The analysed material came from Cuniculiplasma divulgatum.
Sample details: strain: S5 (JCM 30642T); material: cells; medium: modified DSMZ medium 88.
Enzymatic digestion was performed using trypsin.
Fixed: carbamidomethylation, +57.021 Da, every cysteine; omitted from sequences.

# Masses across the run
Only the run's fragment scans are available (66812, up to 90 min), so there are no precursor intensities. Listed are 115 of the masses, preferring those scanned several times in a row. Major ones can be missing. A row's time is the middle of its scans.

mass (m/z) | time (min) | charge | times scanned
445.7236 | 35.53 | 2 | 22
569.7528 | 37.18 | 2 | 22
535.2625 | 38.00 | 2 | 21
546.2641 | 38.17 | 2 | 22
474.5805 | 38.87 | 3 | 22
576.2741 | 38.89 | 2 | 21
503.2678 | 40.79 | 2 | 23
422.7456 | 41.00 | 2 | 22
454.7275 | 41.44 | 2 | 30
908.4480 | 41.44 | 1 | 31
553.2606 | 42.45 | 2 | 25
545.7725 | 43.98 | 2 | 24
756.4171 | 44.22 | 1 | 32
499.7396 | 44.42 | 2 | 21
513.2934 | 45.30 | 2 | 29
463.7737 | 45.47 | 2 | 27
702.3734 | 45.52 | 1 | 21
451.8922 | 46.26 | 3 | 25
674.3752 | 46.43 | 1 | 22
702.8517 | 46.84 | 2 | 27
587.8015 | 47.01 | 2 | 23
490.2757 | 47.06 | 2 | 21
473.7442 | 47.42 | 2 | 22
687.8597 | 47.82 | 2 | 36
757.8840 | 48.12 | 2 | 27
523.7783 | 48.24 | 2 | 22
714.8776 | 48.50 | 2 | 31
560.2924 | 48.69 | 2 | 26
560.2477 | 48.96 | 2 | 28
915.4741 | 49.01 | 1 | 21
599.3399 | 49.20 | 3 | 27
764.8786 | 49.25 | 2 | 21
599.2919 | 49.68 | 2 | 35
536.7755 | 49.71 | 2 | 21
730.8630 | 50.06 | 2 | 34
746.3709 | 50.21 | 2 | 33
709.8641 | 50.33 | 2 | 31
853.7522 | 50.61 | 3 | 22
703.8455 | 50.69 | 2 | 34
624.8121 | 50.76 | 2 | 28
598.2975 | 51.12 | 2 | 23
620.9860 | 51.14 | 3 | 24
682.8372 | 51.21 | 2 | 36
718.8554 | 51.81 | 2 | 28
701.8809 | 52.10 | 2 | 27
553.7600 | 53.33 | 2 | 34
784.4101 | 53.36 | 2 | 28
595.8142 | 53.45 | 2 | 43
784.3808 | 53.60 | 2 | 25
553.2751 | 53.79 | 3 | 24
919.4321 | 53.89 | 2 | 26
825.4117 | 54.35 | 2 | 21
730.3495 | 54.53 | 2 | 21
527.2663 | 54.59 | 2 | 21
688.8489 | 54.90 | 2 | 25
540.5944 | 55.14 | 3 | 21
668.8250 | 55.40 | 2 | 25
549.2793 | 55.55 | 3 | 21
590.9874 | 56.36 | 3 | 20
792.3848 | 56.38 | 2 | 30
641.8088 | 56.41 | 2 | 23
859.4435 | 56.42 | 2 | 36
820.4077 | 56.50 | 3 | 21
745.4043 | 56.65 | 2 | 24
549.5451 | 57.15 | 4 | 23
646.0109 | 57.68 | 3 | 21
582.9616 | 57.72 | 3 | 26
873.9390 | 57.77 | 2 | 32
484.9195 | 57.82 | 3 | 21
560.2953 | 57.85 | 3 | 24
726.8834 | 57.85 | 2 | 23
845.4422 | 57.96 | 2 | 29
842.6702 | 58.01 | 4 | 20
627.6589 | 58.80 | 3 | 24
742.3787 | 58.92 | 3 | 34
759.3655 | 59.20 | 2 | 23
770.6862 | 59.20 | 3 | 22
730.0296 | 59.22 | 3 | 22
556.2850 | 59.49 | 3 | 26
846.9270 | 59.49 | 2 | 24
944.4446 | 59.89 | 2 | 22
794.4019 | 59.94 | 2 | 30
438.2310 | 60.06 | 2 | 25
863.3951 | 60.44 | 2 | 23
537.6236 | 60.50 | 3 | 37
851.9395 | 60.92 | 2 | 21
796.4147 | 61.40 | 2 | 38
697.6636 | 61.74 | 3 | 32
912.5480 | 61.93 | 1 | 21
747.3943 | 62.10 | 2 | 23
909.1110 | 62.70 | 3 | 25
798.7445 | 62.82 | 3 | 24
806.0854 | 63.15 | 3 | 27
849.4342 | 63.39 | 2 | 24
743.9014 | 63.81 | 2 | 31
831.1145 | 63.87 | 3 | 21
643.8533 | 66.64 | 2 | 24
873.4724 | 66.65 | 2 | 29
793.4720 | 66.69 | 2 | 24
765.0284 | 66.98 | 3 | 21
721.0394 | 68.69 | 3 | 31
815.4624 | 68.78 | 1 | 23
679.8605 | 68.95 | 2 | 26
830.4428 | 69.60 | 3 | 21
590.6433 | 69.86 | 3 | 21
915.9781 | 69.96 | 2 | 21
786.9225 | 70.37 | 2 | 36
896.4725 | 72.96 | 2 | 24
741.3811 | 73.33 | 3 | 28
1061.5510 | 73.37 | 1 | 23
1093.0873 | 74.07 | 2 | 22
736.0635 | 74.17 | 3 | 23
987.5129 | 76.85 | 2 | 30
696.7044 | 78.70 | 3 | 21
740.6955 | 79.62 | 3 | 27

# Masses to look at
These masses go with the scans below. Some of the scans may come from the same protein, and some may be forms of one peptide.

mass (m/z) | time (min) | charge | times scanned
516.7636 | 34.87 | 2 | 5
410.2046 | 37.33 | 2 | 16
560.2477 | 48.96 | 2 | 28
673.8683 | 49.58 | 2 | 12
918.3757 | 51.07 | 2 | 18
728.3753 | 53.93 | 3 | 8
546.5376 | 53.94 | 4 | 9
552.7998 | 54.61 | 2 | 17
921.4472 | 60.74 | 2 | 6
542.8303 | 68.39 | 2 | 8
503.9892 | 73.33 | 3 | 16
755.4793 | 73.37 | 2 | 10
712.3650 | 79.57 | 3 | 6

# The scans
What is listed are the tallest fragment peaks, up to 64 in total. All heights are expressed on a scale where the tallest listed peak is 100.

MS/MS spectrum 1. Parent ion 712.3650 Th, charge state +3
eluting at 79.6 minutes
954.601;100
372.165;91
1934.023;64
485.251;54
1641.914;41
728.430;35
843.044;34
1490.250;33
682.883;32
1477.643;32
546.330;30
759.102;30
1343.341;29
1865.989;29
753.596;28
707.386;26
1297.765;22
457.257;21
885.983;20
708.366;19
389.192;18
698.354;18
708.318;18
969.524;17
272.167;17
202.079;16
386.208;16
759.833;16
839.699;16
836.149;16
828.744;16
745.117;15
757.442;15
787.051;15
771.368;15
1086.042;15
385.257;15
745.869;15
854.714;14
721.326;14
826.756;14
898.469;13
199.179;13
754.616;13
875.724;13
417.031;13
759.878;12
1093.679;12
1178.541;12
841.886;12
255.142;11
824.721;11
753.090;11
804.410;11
Peak labels:
- b2, 202.079
- y3, 386.208
- y15(2+), 885.983
- y8, 969.524
- y14, 1641.914
- y16, 1934.023
Candidate: SNYEEVAFLLLYGHLPNR (prob. 90%)

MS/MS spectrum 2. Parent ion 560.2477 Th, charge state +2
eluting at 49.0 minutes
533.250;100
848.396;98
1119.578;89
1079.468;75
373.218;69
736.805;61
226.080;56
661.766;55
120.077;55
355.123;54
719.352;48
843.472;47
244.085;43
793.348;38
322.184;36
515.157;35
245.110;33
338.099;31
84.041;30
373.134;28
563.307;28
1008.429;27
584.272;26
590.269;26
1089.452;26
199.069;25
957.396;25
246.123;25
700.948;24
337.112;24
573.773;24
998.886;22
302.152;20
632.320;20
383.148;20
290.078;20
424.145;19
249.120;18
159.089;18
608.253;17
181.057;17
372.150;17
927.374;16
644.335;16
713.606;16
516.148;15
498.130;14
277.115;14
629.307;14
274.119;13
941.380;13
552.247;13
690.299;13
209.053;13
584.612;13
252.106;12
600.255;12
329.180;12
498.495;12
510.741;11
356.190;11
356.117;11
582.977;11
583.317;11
Peak labels:
- b8-H2O, 927.374
Candidate: HEMDVFDAR (prob. 50%)

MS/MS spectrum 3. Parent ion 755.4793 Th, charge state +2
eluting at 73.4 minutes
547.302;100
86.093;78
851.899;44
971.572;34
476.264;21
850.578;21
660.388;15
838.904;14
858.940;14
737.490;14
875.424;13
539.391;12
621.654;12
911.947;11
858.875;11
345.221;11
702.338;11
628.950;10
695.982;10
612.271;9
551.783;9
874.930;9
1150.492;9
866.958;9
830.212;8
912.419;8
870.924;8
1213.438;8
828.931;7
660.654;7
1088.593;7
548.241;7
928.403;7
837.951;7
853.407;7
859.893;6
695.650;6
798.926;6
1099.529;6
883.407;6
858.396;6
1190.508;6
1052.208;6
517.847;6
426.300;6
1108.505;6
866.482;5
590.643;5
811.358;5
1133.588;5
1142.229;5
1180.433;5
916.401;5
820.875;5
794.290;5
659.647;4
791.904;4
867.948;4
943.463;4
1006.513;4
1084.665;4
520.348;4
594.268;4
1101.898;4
Peak labels:
- y3, 345.221
- b4, 426.300
- y4, 476.264
- b10(2+), 517.847
- b5, 539.391
- y5, 547.302
- y6, 660.388
- b7, 737.490
- b8, 850.578
- y9, 971.572
- y10, 1084.665
Candidate: LIAKLPTIIAMIGR (prob. 99%)

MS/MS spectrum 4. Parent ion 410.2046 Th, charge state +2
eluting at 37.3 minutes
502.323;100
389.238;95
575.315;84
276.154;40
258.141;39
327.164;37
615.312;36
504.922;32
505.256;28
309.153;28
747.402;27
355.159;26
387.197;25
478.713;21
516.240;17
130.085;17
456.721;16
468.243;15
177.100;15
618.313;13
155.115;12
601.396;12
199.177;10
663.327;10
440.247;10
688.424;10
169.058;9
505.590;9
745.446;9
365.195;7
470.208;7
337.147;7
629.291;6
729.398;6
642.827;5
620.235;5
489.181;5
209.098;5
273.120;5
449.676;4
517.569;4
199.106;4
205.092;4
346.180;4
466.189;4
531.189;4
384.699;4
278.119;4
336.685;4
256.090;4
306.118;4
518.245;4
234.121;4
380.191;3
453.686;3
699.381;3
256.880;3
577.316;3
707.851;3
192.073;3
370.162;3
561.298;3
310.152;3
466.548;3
Peak labels:
- a2, 177.100
- y2-NH3, 273.120
- y3, 387.197
- y4, 516.240
- y5, 615.312
Candidate: GFVEPDR (prob. 90%)

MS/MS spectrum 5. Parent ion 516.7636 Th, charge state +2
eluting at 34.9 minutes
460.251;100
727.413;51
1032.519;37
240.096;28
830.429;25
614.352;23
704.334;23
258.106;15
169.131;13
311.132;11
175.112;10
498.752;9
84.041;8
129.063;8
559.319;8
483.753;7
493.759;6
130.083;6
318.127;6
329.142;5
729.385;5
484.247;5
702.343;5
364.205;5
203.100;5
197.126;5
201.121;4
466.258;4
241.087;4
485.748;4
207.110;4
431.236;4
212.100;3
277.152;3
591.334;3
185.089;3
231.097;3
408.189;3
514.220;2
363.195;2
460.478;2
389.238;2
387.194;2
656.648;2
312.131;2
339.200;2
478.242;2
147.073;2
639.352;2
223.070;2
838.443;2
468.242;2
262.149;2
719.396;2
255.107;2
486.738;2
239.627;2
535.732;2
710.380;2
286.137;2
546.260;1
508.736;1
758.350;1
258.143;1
Peak labels:
- b2-H2O, 185.089
- b2, 203.100
- y2-H2O, 258.143
- b3-H2O, 286.137
- y3, 389.238
- y5, 614.352
- y6, 729.385
- y7, 830.429
- parent, 1032.519
Candidate: TTTDPQIEK (prob. 90%)

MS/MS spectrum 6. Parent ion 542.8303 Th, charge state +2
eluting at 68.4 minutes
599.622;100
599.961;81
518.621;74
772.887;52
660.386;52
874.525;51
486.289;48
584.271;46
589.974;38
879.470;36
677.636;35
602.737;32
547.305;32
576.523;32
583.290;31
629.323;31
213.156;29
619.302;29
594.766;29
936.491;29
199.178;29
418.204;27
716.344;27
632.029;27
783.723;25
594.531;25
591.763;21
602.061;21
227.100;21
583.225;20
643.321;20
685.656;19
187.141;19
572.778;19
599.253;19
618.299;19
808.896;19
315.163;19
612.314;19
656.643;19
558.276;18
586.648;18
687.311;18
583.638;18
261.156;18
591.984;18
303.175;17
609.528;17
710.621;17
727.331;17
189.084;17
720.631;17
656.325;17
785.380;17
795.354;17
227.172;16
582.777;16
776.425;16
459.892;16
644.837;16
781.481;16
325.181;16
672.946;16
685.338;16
Peak labels:
- y9(2+), 486.289
- y5, 547.305
- y6, 660.386
- y8, 874.525
Candidate: LPTIIAMIGR (prob. 90%)

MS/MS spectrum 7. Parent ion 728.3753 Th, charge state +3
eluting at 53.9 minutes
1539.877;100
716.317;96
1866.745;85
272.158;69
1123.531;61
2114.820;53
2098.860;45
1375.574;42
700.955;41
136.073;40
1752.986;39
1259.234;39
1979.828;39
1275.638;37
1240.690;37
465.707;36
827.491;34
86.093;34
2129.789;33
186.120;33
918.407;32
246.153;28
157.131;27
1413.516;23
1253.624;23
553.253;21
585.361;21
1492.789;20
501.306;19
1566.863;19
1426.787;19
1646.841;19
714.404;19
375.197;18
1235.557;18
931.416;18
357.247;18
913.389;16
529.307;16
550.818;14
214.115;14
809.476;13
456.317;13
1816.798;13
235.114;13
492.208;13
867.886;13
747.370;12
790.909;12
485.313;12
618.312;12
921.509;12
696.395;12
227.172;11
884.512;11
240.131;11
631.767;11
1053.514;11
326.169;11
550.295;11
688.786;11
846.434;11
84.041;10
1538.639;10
Peak labels:
- immonium Y, 136.073
- b14(2+), 790.909
Candidate: EVIVHRPGTEIDYAMISPR (prob. 60%)

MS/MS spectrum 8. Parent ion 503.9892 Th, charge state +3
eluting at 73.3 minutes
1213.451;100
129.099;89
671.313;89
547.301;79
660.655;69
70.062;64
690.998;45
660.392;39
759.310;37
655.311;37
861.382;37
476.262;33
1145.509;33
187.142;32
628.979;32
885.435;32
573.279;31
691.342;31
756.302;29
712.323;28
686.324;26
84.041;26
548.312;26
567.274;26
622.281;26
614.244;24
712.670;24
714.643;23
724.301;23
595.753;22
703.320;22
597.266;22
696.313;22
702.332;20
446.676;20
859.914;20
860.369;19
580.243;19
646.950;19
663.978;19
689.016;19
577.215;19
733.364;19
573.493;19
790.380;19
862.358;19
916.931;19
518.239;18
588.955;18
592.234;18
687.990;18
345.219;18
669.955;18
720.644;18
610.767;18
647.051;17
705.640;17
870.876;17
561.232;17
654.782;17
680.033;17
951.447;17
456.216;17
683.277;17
Same neutral mass as scan 3, at another charge and at about the same time. The peaks in common include that scan's y3, y4, y5 and y6.
Peak labels:
- y3, 345.219
- y4, 476.262
- y5, 547.301
- y6, 660.392
Candidate: LIAKLPTIIAMIGR (prob. 90%)

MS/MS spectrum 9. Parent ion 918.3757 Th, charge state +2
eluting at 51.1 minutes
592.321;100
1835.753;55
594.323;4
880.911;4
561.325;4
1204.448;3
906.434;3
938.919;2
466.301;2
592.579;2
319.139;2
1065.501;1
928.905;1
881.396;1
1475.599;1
Peak labels:
- y10, 1204.448
- y13, 1475.599
- parent, 1835.753
Candidate: TCVSALSTYDDDMSDR (prob. 60%)

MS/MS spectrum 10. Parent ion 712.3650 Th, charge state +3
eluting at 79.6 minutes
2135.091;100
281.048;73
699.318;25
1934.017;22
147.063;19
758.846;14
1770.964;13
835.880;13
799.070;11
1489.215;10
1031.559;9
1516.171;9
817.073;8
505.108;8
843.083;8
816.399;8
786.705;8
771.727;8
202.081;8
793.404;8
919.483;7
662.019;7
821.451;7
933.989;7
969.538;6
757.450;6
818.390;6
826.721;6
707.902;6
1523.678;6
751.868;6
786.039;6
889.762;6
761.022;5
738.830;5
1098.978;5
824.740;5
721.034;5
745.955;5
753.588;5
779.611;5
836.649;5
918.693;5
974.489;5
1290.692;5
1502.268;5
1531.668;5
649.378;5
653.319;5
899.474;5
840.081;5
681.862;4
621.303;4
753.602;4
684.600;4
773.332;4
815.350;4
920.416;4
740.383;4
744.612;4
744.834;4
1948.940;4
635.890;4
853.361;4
The same precursor as scan 1 and at about the same time. Shared peaks include scan 1's b2, y8 and y16.
Peak labels:
- b2, 202.081
- y14(2+), 821.451
- y8, 969.538
- y15, 1770.964
- y16, 1934.017
- parent, 2135.091
Candidate: SNYEEVAFLLLYGHLPNR (prob. 60%)

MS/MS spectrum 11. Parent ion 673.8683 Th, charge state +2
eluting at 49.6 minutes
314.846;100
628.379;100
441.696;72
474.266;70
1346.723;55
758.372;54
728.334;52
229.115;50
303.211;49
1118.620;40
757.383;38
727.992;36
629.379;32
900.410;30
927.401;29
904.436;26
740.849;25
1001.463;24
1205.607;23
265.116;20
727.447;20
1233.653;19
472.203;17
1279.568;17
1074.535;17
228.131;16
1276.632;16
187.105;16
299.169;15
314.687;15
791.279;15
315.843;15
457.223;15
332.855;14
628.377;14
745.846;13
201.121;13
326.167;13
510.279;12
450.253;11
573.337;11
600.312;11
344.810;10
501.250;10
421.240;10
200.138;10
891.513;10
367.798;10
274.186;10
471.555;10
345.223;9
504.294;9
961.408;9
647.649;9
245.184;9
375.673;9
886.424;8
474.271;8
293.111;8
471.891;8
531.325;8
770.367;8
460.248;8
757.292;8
Peak labels:
- a2, 201.121
- b2, 229.115
- y2, 303.211
- y5(2+), 314.687
- b4, 457.223
- y8(2+), 510.279
- y4, 531.325
- y5, 628.377
- y6, 727.447
- y9, 1118.620
- y10, 1233.653
- parent, 1346.723
Candidate: LDVEYVPIDKR (prob. 99%)

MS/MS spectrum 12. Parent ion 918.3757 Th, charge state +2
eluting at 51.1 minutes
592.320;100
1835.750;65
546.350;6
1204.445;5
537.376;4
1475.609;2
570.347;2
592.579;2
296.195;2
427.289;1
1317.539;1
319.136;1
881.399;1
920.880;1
Peak labels:
- y10, 1204.445
- y11, 1317.539
- y13, 1475.609
- parent, 1835.750
Candidate: TCVSALSTYDDDMSDR (prob. 60%)

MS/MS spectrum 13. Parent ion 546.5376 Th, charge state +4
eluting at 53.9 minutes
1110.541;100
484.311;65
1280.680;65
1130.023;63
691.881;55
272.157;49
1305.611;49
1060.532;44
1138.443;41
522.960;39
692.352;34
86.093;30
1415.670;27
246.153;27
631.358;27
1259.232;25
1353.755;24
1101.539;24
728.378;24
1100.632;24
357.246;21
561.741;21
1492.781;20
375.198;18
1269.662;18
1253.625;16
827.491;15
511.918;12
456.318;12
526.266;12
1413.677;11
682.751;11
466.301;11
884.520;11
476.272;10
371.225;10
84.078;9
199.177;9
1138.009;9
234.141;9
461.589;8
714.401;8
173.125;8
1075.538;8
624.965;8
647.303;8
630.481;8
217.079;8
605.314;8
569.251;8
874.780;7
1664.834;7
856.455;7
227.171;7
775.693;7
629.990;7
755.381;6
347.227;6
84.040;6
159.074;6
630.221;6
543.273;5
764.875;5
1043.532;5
Peak labels:
- parent(3+), 728.378
- b13(2+), 755.381
Candidate: EVIVHRPGTEIDYAMISPR (prob. 60%)

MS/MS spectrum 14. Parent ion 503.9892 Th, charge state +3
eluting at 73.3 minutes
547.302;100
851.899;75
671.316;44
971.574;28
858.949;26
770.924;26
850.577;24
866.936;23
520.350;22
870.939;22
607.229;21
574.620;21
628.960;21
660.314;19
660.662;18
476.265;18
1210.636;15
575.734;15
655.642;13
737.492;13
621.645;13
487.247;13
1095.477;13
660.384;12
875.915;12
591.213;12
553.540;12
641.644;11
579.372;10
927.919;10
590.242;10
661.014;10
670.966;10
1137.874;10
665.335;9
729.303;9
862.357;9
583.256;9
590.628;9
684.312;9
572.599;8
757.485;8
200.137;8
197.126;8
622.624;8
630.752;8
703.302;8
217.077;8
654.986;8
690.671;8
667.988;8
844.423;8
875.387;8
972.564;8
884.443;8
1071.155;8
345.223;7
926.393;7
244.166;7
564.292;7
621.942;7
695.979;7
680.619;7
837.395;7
The same precursor as scan 8 and at about the same time. Recurring here: scan 8's y3, y4, y5 and y6.
Peak labels:
- y3, 345.223
- y4, 476.265
- y5, 547.302
- y6, 660.384
- b7, 737.492
- b8, 850.577
- y9, 971.574
Candidate: LIAKLPTIIAMIGR (prob. 90%)

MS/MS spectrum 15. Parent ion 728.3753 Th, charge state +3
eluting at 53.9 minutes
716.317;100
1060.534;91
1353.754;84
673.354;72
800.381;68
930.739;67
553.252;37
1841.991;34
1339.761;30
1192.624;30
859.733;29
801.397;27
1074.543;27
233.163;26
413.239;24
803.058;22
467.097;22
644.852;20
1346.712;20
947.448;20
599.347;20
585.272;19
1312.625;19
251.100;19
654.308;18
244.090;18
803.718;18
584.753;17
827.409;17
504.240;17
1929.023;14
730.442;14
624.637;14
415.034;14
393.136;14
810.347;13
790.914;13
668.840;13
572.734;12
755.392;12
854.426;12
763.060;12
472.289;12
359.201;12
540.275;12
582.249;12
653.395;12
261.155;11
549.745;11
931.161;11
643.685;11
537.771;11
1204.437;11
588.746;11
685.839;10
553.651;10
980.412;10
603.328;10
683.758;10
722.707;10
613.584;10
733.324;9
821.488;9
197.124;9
Peak labels:
- y3, 359.201
- y4, 472.289
- y5, 603.328
- parent-NH3(3+), 722.707
- b13(2+), 755.392
- b14(2+), 790.914
- b12, 1346.712
Candidate: EVIVHRPGTEIDYAMISPR (prob. 90%)

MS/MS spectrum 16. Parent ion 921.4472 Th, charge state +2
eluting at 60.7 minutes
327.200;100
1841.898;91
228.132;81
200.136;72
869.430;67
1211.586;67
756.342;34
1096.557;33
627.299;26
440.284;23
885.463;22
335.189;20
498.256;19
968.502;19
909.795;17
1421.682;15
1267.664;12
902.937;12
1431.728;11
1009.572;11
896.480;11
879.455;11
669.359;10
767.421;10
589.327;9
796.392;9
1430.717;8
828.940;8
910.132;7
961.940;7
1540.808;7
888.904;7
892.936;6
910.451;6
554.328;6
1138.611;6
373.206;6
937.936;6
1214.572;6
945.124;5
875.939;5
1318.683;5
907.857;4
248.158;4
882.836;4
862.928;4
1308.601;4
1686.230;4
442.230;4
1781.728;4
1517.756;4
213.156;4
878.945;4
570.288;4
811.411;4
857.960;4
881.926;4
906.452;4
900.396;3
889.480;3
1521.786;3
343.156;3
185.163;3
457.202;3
Peak labels:
- y10, 1214.572
- b13-H2O, 1421.682
- parent, 1841.898
Candidate: LASEVQFYGDISEVER (prob. 55%)

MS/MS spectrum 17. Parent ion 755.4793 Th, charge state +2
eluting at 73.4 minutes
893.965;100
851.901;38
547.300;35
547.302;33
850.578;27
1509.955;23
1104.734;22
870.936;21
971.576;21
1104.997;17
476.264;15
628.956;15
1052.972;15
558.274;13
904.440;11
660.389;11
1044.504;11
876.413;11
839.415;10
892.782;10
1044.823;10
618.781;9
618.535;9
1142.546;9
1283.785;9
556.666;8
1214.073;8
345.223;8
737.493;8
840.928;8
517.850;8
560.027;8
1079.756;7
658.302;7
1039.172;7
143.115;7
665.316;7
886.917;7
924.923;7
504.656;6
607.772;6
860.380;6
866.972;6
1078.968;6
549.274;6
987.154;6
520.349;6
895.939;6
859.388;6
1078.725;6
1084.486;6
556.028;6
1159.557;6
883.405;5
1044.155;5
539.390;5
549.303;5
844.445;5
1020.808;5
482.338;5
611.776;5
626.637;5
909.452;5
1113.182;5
The same precursor as scan 3 and at about the same time. Recurring here: that scan's b7, b8, b10(2+), y3, y4, y5, y6 and y9.
Peak labels:
- y3, 345.223
- y4, 476.264
- b9(2+), 482.338
- b10(2+), 517.850
- b5, 539.390
- y5, 547.302
- y6, 660.389
- b7, 737.493
- b8, 850.578
- y9, 971.576
- y12, 1283.785
- parent, 1509.955
Candidate: LIAKLPTIIAMIGR (prob. 99%)

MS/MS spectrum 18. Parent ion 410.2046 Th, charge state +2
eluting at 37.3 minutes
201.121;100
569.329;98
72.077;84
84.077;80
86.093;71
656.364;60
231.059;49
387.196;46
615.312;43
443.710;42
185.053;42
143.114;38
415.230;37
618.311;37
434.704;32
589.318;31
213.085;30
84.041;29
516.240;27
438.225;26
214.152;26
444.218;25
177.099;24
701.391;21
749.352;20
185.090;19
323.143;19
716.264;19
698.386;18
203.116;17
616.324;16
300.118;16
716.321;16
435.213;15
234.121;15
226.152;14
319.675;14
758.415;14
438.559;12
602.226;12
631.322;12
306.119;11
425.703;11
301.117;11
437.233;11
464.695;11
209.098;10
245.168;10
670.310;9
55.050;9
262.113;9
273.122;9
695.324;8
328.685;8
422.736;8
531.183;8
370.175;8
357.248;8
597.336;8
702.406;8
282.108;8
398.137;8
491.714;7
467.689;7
Same precursor as scan 4 and at about the same time. Recurring here: scan 4's y3, y4 and y5.
Peak labels:
- a2, 177.099
- y2-NH3, 273.122
- y3-NH3, 370.175
- y3, 387.196
- y4, 516.240
- y5, 615.312
Candidate: GFVEPDR (prob. 90%)

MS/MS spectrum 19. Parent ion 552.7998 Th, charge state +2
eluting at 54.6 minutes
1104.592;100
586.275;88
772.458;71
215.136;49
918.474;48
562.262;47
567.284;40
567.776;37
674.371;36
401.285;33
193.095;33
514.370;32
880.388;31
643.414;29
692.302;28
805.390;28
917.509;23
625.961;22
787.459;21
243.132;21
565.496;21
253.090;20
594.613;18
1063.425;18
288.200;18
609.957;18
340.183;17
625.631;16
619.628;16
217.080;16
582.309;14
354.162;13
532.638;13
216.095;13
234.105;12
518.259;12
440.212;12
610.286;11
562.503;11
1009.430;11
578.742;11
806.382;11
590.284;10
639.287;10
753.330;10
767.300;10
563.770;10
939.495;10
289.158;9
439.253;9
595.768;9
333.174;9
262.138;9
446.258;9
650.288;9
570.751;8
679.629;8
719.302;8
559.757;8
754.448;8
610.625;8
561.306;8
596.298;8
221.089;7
Peak labels:
- a2, 193.095
- b2, 221.089
- y2, 262.138
- y3, 333.174
- y4, 446.258
- y6, 674.371
- y7, 787.459
- parent, 1104.592
Candidate: GYPIEVLADK (prob. 90%)

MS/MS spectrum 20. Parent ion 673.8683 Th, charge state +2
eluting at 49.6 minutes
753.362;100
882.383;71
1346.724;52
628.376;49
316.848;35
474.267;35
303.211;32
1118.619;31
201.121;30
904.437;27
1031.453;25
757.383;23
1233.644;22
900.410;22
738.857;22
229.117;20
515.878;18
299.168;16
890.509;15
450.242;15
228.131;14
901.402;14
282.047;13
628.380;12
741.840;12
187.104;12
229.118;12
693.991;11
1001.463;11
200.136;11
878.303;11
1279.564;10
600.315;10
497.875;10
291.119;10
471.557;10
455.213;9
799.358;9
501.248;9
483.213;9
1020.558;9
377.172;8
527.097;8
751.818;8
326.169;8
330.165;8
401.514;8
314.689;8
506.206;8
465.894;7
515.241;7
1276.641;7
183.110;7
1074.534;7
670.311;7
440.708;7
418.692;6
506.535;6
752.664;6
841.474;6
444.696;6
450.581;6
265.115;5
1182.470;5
Same precursor as scan 11 and at about the same time. Shared peaks include scan 11's b2, y2, y5, y5(2+), y9 and y10.
Peak labels:
- a2, 201.121
- b2, 229.118
- y2, 303.211
- y5(2+), 314.689
- y5, 628.376
- y7, 890.509
- y9, 1118.619
- y10, 1233.644
- parent, 1346.724
Candidate: LDVEYVPIDKR (prob. 99%)

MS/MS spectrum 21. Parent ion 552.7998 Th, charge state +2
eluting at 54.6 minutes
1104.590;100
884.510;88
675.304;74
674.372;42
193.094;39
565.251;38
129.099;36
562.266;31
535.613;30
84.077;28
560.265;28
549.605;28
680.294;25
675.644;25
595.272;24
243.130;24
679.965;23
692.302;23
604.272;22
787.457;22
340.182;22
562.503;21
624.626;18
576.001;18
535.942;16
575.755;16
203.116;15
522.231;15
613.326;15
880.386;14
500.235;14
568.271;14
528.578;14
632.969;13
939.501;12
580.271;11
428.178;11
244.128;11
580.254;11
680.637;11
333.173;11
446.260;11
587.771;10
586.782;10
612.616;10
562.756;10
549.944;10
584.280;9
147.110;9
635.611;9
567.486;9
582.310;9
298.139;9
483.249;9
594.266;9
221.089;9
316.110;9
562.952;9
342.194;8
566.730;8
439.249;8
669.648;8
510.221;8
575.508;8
The same precursor as scan 19 and at about the same time. Recurring here: scan 19's b2, y3, y4, y6 and y7.
Peak labels:
- y1, 147.110
- a2, 193.094
- b2, 221.089
- y2-H2O, 244.128
- y3, 333.173
- PIE internal, 340.182
- PIEV internal, 439.249
- y4, 446.260
- b5, 560.265
- y6, 674.372
- y7, 787.457
- y8, 884.510
- parent, 1104.590
Candidate: GYPIEVLADK (prob. 99%)

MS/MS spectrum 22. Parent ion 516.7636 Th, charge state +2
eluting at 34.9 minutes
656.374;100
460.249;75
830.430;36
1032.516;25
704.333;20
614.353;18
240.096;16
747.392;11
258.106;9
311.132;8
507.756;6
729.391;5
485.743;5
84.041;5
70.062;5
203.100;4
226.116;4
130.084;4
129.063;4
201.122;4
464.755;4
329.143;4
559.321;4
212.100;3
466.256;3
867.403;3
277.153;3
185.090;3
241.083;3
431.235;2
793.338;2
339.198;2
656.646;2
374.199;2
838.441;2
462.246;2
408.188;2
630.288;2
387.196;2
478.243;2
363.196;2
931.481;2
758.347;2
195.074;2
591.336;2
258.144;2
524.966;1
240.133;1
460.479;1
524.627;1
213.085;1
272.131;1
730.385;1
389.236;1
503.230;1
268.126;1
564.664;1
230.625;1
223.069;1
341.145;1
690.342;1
The same precursor as scan 5 and at about the same time. The peaks in common include that scan's b2, y3, y5, y6 and y7.
Peak labels:
- y1-NH3, 130.084
- b2-H2O, 185.090
- b2, 203.100
- y2-H2O, 258.144
- y3, 389.236
- parent-H2O(2+), 507.756
- y5, 614.353
- y6, 729.391
- y7, 830.430
- y8, 931.481
Candidate: TTTDPQIEK (prob. 99%)

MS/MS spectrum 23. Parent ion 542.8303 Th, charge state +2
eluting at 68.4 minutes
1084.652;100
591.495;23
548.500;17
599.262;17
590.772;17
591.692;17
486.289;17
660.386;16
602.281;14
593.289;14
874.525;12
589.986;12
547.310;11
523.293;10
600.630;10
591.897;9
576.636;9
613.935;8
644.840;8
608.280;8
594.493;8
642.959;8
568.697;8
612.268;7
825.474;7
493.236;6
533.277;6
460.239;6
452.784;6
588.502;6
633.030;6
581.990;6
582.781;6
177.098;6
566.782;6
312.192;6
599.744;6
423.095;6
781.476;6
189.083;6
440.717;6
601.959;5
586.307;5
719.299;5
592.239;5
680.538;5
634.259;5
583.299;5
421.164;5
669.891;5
The same precursor as scan 6 and at about the same time. Shared peaks include that scan's y6, y8 and y9(2+).
Peak labels:
- b3, 312.192
- y9(2+), 486.289
- y6, 660.386
- y8, 874.525
- parent, 1084.652
Candidate: LPTIIAMIGR (prob. 90%)

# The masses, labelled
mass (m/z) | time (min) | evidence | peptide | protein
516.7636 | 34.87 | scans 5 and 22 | TTTDPQIEK | Citrate synthase (A0A1N5SFS3)
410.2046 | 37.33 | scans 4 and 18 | GFVEPDR | Citrate synthase (A0A1N5SFS3)
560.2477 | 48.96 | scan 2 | HEMDVFDAR (uncertain) | Citrate synthase (A0A1N5SFS3), if the peptide is right
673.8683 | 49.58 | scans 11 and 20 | LDVEYVPIDKR | Citrate synthase (A0A1N5SFS3)
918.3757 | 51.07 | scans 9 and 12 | TCVSALSTYDDDMSDR (uncertain) | Citrate synthase (A0A1N5SFS3), if the peptide is right
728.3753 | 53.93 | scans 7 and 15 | EVIVHRPGTEIDYAMISPR | Arginine deiminase (A0A1N5TRM7)
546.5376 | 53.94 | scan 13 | EVIVHRPGTEIDYAMISPR (uncertain) | Arginine deiminase (A0A1N5TRM7), if the peptide is right
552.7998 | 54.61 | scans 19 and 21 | GYPIEVLADK | Citrate synthase (A0A1N5SFS3)
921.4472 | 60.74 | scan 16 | LASEVQFYGDISEVER (uncertain) | Arginine deiminase (A0A1N5TRM7), if the peptide is right
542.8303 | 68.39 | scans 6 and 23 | LPTIIAMIGR | Citrate synthase (A0A1N5SFS3)
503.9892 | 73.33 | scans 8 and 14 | LIAKLPTIIAMIGR | Citrate synthase (A0A1N5SFS3)
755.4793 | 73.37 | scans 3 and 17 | LIAKLPTIIAMIGR | Citrate synthase (A0A1N5SFS3)
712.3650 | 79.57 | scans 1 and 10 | SNYEEVAFLLLYGHLPNR | Citrate synthase (A0A1N5SFS3)

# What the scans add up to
- Scans 1, 3, 4, 5, 6, 8, 11, 14, 17, 18, 19, 20, 21, 22 and 23: 7 peptides of Citrate synthase (CSP5_0210, A0A1N5SFS3). These scans cover residues 36-63, 129-142, 148-154, 286-294 and 374-384 of its 385 residues. Scans 2, 9, 10 and 12 may belong here too.